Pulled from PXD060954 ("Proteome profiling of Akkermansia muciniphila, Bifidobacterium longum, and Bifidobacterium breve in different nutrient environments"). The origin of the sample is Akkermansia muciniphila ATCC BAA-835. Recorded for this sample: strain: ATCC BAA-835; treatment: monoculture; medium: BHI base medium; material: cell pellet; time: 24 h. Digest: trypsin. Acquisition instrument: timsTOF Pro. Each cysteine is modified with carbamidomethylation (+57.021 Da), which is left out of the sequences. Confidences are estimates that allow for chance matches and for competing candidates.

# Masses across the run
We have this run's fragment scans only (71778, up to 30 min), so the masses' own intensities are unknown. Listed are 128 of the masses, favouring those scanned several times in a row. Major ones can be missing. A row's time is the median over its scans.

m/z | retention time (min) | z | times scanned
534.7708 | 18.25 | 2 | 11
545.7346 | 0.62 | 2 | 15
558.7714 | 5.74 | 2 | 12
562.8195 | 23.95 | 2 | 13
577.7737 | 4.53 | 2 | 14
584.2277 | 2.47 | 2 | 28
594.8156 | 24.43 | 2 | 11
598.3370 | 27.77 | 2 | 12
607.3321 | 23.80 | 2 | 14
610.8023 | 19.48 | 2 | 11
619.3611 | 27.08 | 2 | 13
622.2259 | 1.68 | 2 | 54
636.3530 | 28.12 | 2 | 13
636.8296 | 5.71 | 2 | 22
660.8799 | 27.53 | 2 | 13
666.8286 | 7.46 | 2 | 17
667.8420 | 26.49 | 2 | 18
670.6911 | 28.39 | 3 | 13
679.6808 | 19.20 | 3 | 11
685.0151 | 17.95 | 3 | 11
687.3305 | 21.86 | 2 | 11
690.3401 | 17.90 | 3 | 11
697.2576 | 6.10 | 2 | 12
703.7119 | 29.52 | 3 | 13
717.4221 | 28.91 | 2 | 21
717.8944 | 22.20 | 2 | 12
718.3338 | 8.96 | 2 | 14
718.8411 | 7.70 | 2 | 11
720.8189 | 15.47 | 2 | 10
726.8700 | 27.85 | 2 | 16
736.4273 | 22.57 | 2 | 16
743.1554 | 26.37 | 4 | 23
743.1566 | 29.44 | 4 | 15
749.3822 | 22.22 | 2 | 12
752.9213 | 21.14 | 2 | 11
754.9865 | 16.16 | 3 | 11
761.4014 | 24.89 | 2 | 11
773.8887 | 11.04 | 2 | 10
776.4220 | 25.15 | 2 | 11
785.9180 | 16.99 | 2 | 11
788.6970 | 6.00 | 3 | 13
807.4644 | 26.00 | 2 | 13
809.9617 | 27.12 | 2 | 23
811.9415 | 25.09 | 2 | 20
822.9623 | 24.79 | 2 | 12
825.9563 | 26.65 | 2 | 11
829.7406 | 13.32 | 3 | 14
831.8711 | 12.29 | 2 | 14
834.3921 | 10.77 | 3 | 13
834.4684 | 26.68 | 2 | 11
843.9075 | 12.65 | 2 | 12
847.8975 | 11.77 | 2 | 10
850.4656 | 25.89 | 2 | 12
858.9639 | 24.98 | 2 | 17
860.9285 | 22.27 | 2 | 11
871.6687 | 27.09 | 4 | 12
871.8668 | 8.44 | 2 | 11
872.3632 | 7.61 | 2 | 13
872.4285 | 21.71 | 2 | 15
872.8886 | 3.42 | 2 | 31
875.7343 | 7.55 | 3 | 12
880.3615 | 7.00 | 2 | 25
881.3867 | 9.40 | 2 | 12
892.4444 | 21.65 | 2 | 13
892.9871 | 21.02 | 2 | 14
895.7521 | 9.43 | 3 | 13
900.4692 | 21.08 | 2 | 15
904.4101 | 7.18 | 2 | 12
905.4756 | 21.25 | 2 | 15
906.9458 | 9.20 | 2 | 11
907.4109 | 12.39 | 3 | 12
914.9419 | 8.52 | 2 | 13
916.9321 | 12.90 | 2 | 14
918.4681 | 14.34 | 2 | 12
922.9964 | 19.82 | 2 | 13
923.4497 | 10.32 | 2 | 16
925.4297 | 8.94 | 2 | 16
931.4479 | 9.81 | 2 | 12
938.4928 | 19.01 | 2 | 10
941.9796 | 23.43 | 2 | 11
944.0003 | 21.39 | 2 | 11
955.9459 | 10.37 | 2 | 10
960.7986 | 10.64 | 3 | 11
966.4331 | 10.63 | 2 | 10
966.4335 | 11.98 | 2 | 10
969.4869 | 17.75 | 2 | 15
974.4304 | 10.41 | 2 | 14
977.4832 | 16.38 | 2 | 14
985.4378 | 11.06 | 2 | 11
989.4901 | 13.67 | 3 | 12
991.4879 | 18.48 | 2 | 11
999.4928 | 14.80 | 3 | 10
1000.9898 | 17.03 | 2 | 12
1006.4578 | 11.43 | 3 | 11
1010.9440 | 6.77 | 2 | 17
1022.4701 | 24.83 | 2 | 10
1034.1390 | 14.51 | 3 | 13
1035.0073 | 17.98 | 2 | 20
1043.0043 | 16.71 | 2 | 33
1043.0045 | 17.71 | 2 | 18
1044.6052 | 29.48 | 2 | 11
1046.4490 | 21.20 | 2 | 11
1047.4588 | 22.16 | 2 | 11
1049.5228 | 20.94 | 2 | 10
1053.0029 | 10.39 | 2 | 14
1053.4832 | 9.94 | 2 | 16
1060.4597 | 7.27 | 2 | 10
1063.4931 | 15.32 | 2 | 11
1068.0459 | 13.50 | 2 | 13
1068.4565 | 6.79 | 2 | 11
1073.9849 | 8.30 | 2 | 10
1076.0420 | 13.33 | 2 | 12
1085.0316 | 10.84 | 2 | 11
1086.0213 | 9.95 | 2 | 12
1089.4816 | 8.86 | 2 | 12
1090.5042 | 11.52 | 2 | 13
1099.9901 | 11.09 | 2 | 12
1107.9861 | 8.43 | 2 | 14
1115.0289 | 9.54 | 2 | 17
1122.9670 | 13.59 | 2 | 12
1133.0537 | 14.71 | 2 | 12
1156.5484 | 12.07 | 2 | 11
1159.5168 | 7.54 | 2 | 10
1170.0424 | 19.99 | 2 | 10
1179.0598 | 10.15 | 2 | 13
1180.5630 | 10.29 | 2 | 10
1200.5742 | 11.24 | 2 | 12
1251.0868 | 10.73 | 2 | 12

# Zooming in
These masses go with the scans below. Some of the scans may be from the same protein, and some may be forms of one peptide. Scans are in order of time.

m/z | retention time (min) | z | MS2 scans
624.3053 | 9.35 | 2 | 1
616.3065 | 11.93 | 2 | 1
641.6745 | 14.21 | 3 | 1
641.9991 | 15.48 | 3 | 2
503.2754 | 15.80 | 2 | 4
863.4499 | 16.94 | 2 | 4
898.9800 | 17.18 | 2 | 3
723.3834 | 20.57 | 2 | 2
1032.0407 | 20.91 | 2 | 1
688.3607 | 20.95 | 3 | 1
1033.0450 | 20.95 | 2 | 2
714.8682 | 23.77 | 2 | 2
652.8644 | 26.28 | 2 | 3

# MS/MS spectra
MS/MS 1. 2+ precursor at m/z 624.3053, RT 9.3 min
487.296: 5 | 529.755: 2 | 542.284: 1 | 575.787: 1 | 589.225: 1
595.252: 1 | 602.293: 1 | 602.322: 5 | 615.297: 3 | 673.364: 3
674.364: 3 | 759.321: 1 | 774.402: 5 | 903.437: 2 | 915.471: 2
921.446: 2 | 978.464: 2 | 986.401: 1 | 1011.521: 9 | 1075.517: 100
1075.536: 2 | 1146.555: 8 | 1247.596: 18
Sequence: TAPGM[Oxidation]TADGIAAR, probability 0.99
Protein: Transporter, hydrophobe/amphiphile efflux-1 (HAE1) family (Amuc_0220, B2UMB4)
Fragment matches: [(487.296, "y5"), (529.755, "y11-NH3++"), (589.225, "internal-PGM[Oxidation]TAD"), (602.322, "y6"), (615.297, "precursor-H2O++"), (673.364, "y7"), (774.402, "y8"), (903.437, "y9-H2O"), (921.446, "y9"), (978.464, "y10"), (1011.521, "y11-CH4SO"), (1075.517, "y11"), (1146.555, "y12"), (1247.596, "precursor")]

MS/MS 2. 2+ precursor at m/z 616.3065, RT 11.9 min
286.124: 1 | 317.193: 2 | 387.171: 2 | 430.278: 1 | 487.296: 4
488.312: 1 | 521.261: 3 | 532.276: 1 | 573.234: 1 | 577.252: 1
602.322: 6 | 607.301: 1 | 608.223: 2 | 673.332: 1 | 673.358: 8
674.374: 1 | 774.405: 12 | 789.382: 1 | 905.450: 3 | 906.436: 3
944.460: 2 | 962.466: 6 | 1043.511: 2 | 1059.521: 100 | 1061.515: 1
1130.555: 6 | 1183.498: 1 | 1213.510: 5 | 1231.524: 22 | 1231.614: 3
Compared with scan 1, the neutral mass is about 16.00 Da lighter. Shared peaks include that scan's y5, y6, y7 and y8. Shifted by that mass: that scan's y9 to 905.450, y10 to 962.466, y11 to 1059.521, y12 to 1130.555.
Sequence: TAPGMTADGIAAR, probability 0.99
Protein: Transporter, hydrophobe/amphiphile efflux-1 (HAE1) family (Amuc_0220, B2UMB4)
Fragment matches: [(317.193, "y3"), (430.278, "y4"), (487.296, "y5"), (521.261, "y11-H2O++"), (573.234, "internal-PGMTAD"), (602.322, "y6"), (607.301, "precursor-H2O++"), (673.358, "y7"), (774.405, "y8"), (905.450, "y9"), (944.460, "y10-H2O"), (962.466, "y10"), (1059.521, "y11"), (1130.555, "y12")]

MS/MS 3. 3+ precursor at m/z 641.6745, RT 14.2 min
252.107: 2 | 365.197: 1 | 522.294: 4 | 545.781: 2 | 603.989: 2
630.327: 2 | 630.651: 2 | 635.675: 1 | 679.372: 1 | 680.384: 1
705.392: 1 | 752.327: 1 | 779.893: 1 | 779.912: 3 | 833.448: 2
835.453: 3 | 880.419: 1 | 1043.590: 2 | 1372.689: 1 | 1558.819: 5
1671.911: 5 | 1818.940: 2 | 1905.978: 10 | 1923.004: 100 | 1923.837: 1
Sequence: NHISNGEKPLQATIAAMK, probability 0.90
Protein: Transporter, hydrophobe/amphiphile efflux-1 (HAE1) family (Amuc_0220, B2UMB4)
Fragment matches: [(252.107, "b2"), (365.197, "b3"), (522.294, "y10++"), (545.781, "b10++"), (635.675, "precursor-H2O+++"), (679.372, "y13++"), (705.392, "y7"), (752.327, "b7"), (779.912, "y15++"), (833.448, "y8"), (880.419, "b8"), (1043.590, "y10"), (1372.689, "b13-H2O"), (1558.819, "y15"), (1671.911, "y16"), (1923.004, "precursor")]

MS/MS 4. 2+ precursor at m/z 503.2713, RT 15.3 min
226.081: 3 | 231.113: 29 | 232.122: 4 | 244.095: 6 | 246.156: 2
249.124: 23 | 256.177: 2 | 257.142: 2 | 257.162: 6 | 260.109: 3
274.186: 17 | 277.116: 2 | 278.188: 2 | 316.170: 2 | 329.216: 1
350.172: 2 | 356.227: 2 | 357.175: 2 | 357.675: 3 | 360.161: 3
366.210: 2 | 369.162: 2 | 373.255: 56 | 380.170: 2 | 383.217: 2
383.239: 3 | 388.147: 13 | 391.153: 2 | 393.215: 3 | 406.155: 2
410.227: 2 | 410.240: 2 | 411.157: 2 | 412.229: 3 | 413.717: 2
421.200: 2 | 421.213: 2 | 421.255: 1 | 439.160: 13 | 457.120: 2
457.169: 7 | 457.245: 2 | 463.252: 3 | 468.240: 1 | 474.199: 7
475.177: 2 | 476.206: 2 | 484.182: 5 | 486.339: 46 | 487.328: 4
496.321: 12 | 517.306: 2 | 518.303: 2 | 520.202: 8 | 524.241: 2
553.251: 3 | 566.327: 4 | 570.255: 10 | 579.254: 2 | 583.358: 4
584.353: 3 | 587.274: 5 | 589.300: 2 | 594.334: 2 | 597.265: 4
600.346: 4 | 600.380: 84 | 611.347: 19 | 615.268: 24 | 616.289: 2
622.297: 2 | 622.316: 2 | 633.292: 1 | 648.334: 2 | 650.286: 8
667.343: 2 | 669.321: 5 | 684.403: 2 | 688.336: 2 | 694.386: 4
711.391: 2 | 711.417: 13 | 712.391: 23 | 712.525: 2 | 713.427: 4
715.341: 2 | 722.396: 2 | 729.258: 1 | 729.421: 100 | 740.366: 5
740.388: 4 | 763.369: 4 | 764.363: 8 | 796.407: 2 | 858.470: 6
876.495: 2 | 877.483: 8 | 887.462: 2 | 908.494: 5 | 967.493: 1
Sequence: EFENIVVR, probability 0.99
Protein: Transporter, hydrophobe/amphiphile efflux-1 (HAE1) family (Amuc_0220, B2UMB4)
Fragment matches: [(249.124, "a2"), (256.177, "y2-H2O"), (257.162, "y2-NH3"), (274.186, "y2"), (277.116, "b2"), (356.227, "y3-NH3"), (357.175, "internal-ENI"), (373.255, "y3"), (388.147, "b3-H2O"), (406.155, "b3"), (486.339, "y4"), (520.202, "b4"), (583.358, "y5-NH3"), (600.380, "y5"), (615.268, "b5-H2O"), (633.292, "b5"), (711.417, "y6-H2O"), (712.391, "y6-NH3"), (729.421, "y6"), (858.470, "y7-H2O"), (876.495, "y7")]

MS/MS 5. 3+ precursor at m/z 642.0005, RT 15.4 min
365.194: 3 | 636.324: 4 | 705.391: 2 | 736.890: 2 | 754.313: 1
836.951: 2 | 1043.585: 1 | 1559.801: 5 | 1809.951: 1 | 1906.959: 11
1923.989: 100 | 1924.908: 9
Compared with scan 3, the neutral mass is about 0.98 Da heavier. Shared peaks include scan 3's b3, y7 and y10. Shifted by that mass: that scan's y15 to 1559.801.
Sequence: NHISN[Deamidated]GEKPLQATIAAMK, probability 0.85
Protein: Transporter, hydrophobe/amphiphile efflux-1 (HAE1) family (Amuc_0220, B2UMB4)
Fragment matches: [(365.194, "b3"), (636.324, "precursor-NH3+++"), (705.391, "y7"), (736.890, "y14++"), (836.951, "y16++"), (1043.585, "y10"), (1559.801, "y15"), (1809.951, "y17"), (1923.989, "precursor")]

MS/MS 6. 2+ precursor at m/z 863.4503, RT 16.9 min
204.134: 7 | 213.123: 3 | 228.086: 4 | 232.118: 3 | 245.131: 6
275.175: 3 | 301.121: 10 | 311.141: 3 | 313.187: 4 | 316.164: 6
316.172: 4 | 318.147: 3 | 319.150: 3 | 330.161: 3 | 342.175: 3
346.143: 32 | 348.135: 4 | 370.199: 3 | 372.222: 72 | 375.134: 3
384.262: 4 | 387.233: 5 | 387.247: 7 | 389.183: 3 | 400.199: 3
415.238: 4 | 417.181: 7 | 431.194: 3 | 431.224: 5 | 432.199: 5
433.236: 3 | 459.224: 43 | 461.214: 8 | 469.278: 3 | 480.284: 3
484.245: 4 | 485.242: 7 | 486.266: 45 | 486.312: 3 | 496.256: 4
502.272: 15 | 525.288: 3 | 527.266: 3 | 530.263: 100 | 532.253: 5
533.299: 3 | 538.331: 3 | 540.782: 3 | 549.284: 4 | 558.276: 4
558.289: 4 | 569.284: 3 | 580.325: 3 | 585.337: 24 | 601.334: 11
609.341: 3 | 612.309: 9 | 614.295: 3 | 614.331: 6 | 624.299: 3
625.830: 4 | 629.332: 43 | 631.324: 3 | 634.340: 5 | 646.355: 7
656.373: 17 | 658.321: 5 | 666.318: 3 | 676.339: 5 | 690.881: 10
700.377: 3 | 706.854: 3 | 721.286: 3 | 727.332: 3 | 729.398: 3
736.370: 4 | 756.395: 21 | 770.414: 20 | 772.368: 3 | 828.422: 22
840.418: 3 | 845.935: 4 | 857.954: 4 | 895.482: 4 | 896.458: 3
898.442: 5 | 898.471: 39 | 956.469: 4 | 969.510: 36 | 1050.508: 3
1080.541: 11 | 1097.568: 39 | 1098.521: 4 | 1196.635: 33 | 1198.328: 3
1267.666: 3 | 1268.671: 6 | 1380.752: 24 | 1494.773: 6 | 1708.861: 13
Sequence: DVMLAVQAQNAVNPAGK, probability 0.99
Protein: Transporter, hydrophobe/amphiphile efflux-1 (HAE1) family (Amuc_0220, B2UMB4)
Fragment matches: [(204.134, "y2"), (245.131, "internal-ML"), (275.175, "y3"), (318.147, "a3"), (346.143, "b3"), (372.222, "y4"), (415.238, "internal-VMLA"), (459.224, "b4"), (486.266, "y5"), (502.272, "a5"), (530.263, "b5"), (540.782, "y11-NH3++"), (549.284, "y11++"), (585.337, "y6"), (601.334, "a6"), (625.830, "y13-NH3++"), (629.332, "b6"), (634.340, "y13++"), (656.373, "y7"), (690.881, "y14++"), (756.395, "y15++"), (770.414, "y8"), (828.422, "b8"), (898.471, "y9"), (969.510, "y10"), (1080.541, "y11-NH3"), (1097.568, "y11"), (1196.635, "y12"), (1267.666, "y13"), (1380.752, "y14"), (1494.773, "y15-NH3")]

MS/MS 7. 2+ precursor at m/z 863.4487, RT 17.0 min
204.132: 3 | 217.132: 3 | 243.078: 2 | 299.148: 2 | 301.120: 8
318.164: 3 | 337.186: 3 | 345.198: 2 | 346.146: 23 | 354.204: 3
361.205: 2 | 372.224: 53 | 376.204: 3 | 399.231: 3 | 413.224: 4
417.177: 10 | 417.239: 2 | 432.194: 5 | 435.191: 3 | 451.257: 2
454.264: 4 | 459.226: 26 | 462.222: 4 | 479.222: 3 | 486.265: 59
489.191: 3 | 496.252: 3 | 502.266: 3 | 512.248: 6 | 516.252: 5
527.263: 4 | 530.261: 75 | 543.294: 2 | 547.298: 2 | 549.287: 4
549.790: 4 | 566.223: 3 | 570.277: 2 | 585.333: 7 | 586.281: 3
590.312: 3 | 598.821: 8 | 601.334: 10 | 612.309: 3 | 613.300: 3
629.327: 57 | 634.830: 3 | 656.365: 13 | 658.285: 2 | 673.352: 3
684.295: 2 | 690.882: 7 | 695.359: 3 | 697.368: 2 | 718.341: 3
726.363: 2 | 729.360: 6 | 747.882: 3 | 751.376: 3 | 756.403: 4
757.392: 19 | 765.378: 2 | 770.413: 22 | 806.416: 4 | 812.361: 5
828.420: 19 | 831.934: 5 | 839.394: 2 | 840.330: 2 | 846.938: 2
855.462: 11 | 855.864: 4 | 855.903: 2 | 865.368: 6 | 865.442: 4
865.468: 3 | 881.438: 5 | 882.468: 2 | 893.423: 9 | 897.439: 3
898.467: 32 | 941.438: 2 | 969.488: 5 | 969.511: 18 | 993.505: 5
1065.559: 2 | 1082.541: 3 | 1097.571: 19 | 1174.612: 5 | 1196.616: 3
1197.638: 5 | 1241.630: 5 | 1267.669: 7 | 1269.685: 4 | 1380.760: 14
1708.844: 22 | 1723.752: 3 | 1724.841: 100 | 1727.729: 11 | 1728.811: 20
Same precursor as scan 6 and at about the same time. The peaks in common include scan 6's y10, y11, y11++, y12, y13, y14, y14++ and y15++.
Sequence: DVMLAVQAQNAVNPAGK, probability 0.99
Protein: Transporter, hydrophobe/amphiphile efflux-1 (HAE1) family (Amuc_0220, B2UMB4)
Fragment matches: [(204.132, "y2"), (346.146, "b3"), (372.224, "y4"), (459.226, "b4"), (486.265, "y5"), (502.266, "a5"), (512.248, "b5-H2O"), (530.261, "b5"), (549.287, "y11++"), (549.790, "y11++ isotope"), (585.333, "y6"), (590.312, "y12-NH3++"), (598.821, "y12++"), (601.334, "a6"), (629.327, "b6"), (656.365, "y7"), (690.882, "y14++"), (747.882, "y15-NH3++"), (756.403, "y15++"), (757.392, "b7"), (770.413, "y8"), (828.420, "b8"), (881.438, "y9-NH3"), (898.467, "y9"), (969.511, "y10"), (1097.571, "y11"), (1196.616, "y12"), (1267.669, "y13"), (1380.760, "y14")]

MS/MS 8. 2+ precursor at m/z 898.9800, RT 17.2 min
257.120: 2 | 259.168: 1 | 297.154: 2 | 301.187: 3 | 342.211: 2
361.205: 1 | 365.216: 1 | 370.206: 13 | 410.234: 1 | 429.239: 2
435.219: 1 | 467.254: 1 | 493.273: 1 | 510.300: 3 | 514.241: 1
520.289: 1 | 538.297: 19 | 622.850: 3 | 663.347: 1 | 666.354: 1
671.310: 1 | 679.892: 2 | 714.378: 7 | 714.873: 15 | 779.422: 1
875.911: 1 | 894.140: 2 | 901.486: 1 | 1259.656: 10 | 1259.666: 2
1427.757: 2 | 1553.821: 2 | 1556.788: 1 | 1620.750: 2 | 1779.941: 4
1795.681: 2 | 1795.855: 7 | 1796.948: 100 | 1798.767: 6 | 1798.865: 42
Sequence: IGAQPAPPDQQLSFTVK, probability 0.60
Protein: Transporter, hydrophobe/amphiphile efflux-1 (HAE1) family (Amuc_0220, B2UMB4), if the peptide is right
Fragment matches: [(342.211, "a4"), (370.206, "b4"), (467.254, "b5"), (510.300, "a6"), (520.289, "b6-H2O"), (538.297, "b6"), (714.378, "y13++"), (1259.666, "y11"), (1427.757, "y13"), (1796.948, "precursor")]

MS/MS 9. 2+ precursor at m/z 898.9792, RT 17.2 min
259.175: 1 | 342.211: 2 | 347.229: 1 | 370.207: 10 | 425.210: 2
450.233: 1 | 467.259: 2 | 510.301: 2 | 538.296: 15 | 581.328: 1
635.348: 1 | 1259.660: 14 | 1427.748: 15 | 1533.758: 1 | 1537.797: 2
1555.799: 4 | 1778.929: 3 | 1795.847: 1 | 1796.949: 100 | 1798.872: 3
Sequence: IGAQPAPPDQQLSFTVK, probability 0.90
Protein: Transporter, hydrophobe/amphiphile efflux-1 (HAE1) family (Amuc_0220, B2UMB4)
Fragment matches: [(342.211, "a4"), (347.229, "y3"), (370.207, "b4"), (450.233, "b5-NH3"), (467.259, "b5"), (510.301, "a6"), (538.296, "b6"), (581.328, "y5"), (635.348, "b7"), (1259.660, "y11"), (1427.748, "y13"), (1533.758, "b15-H2O"), (1537.797, "y14-H2O"), (1555.799, "y14"), (1796.949, "precursor")]

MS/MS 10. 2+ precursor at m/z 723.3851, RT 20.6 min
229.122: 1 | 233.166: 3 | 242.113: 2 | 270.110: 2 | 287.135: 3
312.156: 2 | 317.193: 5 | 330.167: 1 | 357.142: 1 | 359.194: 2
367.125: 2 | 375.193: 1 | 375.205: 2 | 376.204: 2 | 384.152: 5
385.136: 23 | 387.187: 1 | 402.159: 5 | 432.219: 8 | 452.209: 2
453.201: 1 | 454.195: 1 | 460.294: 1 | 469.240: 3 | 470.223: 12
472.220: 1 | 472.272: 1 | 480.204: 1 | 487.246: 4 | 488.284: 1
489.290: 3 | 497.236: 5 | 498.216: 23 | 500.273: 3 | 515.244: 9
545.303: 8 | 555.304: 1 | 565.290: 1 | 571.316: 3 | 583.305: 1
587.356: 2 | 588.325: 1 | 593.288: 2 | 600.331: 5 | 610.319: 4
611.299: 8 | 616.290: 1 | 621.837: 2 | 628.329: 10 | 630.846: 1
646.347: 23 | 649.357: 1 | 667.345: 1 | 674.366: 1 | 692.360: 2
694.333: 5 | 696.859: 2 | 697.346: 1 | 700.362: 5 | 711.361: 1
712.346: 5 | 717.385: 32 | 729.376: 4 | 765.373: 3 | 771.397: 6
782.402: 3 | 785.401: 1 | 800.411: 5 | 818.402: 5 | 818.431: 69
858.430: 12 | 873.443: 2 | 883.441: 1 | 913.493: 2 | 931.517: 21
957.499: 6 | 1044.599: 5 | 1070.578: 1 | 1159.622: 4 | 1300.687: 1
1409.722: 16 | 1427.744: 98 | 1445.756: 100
Sequence: QGTDLLTATLDAAR, probability 0.99
Protein: Transporter, hydrophobe/amphiphile efflux-1 (HAE1) family (Amuc_0220, B2UMB4)
Fragment matches: [(270.110, "b3-NH3"), (287.135, "b3"), (312.156, "internal-TDL-H2O"), (317.193, "y3"), (330.167, "internal-TDL"), (359.194, "y7++"), (384.152, "b4-H2O"), (385.136, "b4-NH3"), (387.187, "internal-GTDL"), (402.159, "b4"), (432.219, "y4"), (487.246, "a5"), (497.236, "b5-H2O"), (498.216, "b5-NH3"), (515.244, "b5"), (545.303, "y5"), (571.316, "y11-H2O++"), (600.331, "a6"), (610.319, "b6-H2O"), (611.299, "b6-NH3"), (621.837, "y12-H2O++"), (628.329, "b6"), (630.846, "y12++"), (646.347, "y6"), (700.362, "y7-NH3"), (711.361, "b7-H2O"), (712.346, "b7-NH3"), (717.385, "y7"), (729.376, "b7"), (782.402, "b8-H2O"), (800.411, "b8"), (818.431, "y8"), (883.441, "b9-H2O"), (931.517, "y9"), (1044.599, "y10"), (1159.622, "y11"), (1445.756, "precursor")]

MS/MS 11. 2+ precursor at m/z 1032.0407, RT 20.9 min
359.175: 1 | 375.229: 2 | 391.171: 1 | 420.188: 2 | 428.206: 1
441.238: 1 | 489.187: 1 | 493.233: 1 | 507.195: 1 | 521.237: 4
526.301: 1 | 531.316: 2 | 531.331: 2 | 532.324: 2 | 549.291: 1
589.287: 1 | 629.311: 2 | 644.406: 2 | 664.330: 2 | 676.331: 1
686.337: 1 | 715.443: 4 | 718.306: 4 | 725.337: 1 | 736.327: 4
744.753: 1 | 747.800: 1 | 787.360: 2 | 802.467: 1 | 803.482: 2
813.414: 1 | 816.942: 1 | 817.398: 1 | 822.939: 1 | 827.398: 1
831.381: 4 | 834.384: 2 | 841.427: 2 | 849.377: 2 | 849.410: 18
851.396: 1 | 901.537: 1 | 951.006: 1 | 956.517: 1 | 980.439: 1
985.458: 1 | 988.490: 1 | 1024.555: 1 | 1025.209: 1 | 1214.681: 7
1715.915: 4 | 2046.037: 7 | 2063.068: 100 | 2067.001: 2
Sequence: YGQATSQLPSEVSALGVSLR, probability 0.99
Protein: Transporter, hydrophobe/amphiphile efflux-1 (HAE1) family (Amuc_0220, B2UMB4)
Fragment matches: [(375.229, "y3"), (420.188, "b4"), (521.237, "b5"), (531.331, "y5"), (644.406, "y6"), (715.443, "y7"), (718.306, "b7-H2O"), (736.327, "b7"), (802.467, "y8"), (849.410, "b8"), (901.537, "y9"), (1214.681, "y12"), (2063.068, "precursor")]

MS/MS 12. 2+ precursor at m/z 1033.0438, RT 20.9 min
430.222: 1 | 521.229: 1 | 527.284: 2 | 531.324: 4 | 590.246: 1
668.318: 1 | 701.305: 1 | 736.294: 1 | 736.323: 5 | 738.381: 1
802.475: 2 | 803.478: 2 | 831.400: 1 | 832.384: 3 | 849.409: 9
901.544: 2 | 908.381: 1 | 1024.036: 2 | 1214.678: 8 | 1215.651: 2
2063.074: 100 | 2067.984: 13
Sequence: YGQATSQLPSEVSALGVSLR isolated at M+2, probability 0.90
Protein: Transporter, hydrophobe/amphiphile efflux-1 (HAE1) family (Amuc_0220, B2UMB4)
Fragment matches: [(521.229, "b5"), (531.324, "y5"), (736.323, "b7"), (802.475, "y8"), (803.478, "y8 isotope"), (831.400, "b8-H2O"), (832.384, "b8-NH3"), (849.409, "b8"), (901.544, "y9"), (1214.678, "y12"), (2063.074, "precursor")]

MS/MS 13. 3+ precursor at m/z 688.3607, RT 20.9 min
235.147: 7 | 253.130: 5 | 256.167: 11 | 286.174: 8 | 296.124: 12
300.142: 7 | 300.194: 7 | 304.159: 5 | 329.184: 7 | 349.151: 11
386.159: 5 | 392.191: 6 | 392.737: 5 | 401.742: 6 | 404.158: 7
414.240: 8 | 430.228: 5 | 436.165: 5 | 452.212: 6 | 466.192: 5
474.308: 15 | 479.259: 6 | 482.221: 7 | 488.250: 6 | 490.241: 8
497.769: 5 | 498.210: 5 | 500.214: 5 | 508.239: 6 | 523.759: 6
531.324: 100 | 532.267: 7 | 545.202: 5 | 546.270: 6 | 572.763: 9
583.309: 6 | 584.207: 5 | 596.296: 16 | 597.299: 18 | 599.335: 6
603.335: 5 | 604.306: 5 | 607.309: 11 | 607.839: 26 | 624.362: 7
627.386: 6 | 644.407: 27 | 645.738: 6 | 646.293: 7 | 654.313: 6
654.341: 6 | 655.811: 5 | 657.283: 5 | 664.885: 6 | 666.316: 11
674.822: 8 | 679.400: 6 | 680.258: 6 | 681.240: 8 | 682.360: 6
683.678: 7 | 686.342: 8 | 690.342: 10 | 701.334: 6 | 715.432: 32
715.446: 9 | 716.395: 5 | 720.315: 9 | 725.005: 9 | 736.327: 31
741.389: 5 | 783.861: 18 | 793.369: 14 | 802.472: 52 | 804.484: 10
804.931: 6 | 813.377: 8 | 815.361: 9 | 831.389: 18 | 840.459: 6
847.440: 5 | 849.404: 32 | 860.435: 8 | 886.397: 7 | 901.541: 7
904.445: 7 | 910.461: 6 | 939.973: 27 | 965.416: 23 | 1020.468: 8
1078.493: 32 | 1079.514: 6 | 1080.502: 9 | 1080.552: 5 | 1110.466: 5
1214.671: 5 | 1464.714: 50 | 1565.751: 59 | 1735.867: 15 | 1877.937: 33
The same neutral mass as scan 11, in a different charge state and at about the same time. The peaks in common include that scan's b7, b8, y5, y6, y7, y8, y9 and y12.
Sequence: YGQATSQLPSEVSALGVSLR, probability 0.90
Protein: Transporter, hydrophobe/amphiphile efflux-1 (HAE1) family (Amuc_0220, B2UMB4)
Fragment matches: [(300.194, "internal-VSL"), (349.151, "b3"), (392.737, "y8-H2O++"), (401.742, "y8++"), (430.228, "internal-TSQL"), (474.308, "y4"), (531.324, "y5"), (599.335, "y12-NH3++"), (607.839, "y12++"), (627.386, "y6-NH3"), (644.407, "y6"), (682.360, "precursor-H2O+++"), (715.446, "y7"), (736.327, "b7"), (802.472, "y8"), (831.389, "b8-H2O"), (849.404, "b8"), (901.541, "y9"), (1214.671, "y12")]
Probable co-eluting peptide: AIAAGITPIFCIGETKDER (3+), giving b3 256.167, y2 304.159, y12 1464.714, y13 1565.751, y15 1735.867, y17 1877.937

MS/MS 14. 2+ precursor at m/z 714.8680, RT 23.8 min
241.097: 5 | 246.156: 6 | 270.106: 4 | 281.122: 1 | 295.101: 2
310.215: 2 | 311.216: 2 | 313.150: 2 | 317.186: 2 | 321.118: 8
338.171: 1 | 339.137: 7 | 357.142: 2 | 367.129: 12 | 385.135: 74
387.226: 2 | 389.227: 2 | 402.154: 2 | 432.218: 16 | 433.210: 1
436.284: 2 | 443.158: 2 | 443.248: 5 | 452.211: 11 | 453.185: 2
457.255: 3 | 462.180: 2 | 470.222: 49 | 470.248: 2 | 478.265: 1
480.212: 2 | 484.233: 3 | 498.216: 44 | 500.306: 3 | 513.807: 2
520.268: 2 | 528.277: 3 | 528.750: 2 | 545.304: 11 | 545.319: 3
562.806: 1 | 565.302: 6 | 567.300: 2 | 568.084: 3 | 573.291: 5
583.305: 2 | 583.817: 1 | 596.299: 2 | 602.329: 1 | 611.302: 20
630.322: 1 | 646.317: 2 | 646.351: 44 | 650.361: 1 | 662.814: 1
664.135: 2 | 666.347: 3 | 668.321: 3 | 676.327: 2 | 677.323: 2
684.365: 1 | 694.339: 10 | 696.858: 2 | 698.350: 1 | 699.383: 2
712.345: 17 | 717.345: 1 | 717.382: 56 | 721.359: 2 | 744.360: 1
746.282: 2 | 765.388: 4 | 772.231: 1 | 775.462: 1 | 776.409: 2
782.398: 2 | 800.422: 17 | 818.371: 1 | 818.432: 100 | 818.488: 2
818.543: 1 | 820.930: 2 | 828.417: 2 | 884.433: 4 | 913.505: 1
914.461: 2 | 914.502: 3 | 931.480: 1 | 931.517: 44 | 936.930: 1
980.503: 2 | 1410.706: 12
Relative to scan 10, this peptide measures about 17.03 Da lighter. Shared peaks include scan 10's y4, y5, y6, y7, y8 and y9. Moved by the same mass: scan 10's b3 to 270.106, b4 to 385.135, b5 to 498.216, b6 to 611.302, b7 to 712.345.
Sequence: [Gln->pyro-Glu]-QGTDLLTATLDAAR, probability 0.99
Protein: Transporter, hydrophobe/amphiphile efflux-1 (HAE1) family (Amuc_0220, B2UMB4)
Fragment matches: [(246.156, "y2"), (270.106, "b3"), (367.129, "b4-H2O"), (385.135, "b4"), (432.218, "y4"), (443.248, "internal-TDLL"), (457.255, "y9-H2O++"), (470.222, "a5"), (480.212, "b5-H2O"), (498.216, "b5"), (513.807, "y10-H2O++"), (528.277, "y5-NH3"), (545.304, "y5"), (583.305, "a6"), (611.302, "b6"), (646.351, "y6"), (694.339, "b7-H2O"), (699.383, "y7-H2O"), (712.345, "b7"), (717.382, "y7"), (765.388, "b8-H2O"), (800.422, "y8-H2O"), (818.432, "y8"), (884.433, "b9"), (913.505, "y9-H2O"), (914.502, "y9-NH3"), (931.517, "y9"), (980.503, "b10-NH3")]

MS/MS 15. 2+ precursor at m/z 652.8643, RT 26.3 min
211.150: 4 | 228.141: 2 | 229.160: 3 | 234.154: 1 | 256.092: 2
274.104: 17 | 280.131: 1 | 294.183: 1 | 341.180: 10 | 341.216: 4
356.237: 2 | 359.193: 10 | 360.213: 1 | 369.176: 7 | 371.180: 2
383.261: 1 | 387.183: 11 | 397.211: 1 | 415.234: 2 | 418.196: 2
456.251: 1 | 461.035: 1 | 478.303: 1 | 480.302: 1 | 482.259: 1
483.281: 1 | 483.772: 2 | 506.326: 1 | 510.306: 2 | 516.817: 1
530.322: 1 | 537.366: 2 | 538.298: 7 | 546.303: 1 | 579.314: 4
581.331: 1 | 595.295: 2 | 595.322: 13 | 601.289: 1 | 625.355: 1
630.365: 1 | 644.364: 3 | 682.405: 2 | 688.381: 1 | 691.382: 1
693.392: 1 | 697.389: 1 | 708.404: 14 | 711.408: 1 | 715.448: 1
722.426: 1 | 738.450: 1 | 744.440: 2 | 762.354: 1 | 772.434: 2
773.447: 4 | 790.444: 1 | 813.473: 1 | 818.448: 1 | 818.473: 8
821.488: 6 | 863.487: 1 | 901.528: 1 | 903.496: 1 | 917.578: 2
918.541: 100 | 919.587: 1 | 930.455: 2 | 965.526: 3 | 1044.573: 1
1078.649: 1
Sequence: ADSIPLLGPFFK, probability 0.99
Protein: Transporter, hydrophobe/amphiphile efflux-1 (HAE1) family (Amuc_0220, B2UMB4)
Fragment matches: [(256.092, "b3-H2O"), (274.104, "b3"), (294.183, "y2"), (359.193, "a4"), (369.176, "b4-H2O"), (387.183, "b4"), (415.234, "internal-LGPF"), (478.303, "internal-PLLGP"), (538.298, "y4"), (579.314, "b6-H2O"), (595.322, "y5"), (691.382, "y6-NH3"), (708.404, "y6"), (821.488, "y7"), (901.528, "y8-NH3"), (918.541, "y8")]

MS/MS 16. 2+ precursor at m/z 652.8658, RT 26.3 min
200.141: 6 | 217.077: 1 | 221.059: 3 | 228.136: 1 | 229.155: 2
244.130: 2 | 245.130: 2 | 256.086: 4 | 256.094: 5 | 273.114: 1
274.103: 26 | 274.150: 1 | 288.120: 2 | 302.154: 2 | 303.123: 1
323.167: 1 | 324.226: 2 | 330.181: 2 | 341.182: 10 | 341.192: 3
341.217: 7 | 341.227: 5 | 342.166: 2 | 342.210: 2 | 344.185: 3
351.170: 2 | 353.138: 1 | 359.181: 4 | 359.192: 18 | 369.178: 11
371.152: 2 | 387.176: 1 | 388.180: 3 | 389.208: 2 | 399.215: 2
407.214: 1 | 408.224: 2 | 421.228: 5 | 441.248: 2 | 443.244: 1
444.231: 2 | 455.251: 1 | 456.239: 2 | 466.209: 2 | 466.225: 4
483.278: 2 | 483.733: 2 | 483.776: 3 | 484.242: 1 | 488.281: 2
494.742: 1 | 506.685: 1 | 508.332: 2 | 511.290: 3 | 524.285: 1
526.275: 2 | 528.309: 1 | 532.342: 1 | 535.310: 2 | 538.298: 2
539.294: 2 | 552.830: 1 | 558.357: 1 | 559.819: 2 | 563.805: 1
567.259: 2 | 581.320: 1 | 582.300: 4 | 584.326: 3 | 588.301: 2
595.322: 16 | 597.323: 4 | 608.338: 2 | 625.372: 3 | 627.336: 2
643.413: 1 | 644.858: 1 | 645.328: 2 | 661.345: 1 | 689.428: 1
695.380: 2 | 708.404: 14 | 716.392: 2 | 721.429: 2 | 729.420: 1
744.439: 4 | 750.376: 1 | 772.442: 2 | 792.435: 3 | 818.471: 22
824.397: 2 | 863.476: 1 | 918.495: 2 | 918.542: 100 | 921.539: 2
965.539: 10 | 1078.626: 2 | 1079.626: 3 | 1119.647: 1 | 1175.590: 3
The same precursor as scan 15 and at about the same time. Recurring here: scan 15's b3, y4, y5, y6 and y8.
Sequence: ADSIPLLGPFFK, probability 0.99
Protein: Transporter, hydrophobe/amphiphile efflux-1 (HAE1) family (Amuc_0220, B2UMB4)
Fragment matches: [(245.130, "internal-PF"), (256.094, "b3-H2O"), (274.103, "b3"), (324.226, "internal-IPL"), (369.178, "b4-H2O"), (441.248, "y3"), (466.225, "b5-H2O"), (484.242, "b5"), (538.298, "y4"), (595.322, "y5"), (597.323, "b6"), (608.338, "y11-H2O++"), (625.372, "internal-PLLGPF"), (708.404, "y6"), (918.542, "y8")]
Probable co-eluting peptide: NLIFPSLLFNK (2+), giving b3 341.217, y3 408.224, y7 818.471, y8 965.539, y9 1078.626

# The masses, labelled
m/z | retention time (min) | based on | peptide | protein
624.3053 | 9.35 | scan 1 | TAPGM[Oxidation]TADGIAAR | Transporter, hydrophobe/amphiphile efflux-1 (HAE1) family (B2UMB4)
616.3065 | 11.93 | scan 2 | TAPGMTADGIAAR | Transporter, hydrophobe/amphiphile efflux-1 (HAE1) family (B2UMB4)
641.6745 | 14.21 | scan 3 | NHISNGEKPLQATIAAMK | Transporter, hydrophobe/amphiphile efflux-1 (HAE1) family (B2UMB4)
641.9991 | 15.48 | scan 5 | NHISN[Deamidated]GEKPLQATIAAMK | Transporter, hydrophobe/amphiphile efflux-1 (HAE1) family (B2UMB4)
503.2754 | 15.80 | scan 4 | EFENIVVR | Transporter, hydrophobe/amphiphile efflux-1 (HAE1) family (B2UMB4)
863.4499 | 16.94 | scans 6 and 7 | DVMLAVQAQNAVNPAGK | Transporter, hydrophobe/amphiphile efflux-1 (HAE1) family (B2UMB4)
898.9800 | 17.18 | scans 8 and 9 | IGAQPAPPDQQLSFTVK | Transporter, hydrophobe/amphiphile efflux-1 (HAE1) family (B2UMB4)
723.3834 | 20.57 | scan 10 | QGTDLLTATLDAAR | Transporter, hydrophobe/amphiphile efflux-1 (HAE1) family (B2UMB4)
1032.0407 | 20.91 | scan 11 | YGQATSQLPSEVSALGVSLR | Transporter, hydrophobe/amphiphile efflux-1 (HAE1) family (B2UMB4)
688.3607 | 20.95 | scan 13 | YGQATSQLPSEVSALGVSLR | Transporter, hydrophobe/amphiphile efflux-1 (HAE1) family (B2UMB4)
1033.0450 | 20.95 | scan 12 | YGQATSQLPSEVSALGVSLR isolated at M+2 | Transporter, hydrophobe/amphiphile efflux-1 (HAE1) family (B2UMB4)
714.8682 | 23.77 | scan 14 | [Gln->pyro-Glu]-QGTDLLTATLDAAR | Transporter, hydrophobe/amphiphile efflux-1 (HAE1) family (B2UMB4)
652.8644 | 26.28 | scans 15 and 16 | ADSIPLLGPFFK | Transporter, hydrophobe/amphiphile efflux-1 (HAE1) family (B2UMB4)

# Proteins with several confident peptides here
- Scans 1, 2, 3, 4, 5, 6, 7, 9, 10, 11, 12, 13, 14, 15 and 16: 8 peptides of Transporter, hydrophobe/amphiphile efflux-1 (HAE1) family (Amuc_0220, B2UMB4). These scans cover residues 111-130, 203-236, 246-253, 416-433, 499-510, 634-646 and 954-967 of its 1056 residues. Scan 8 may belong here too.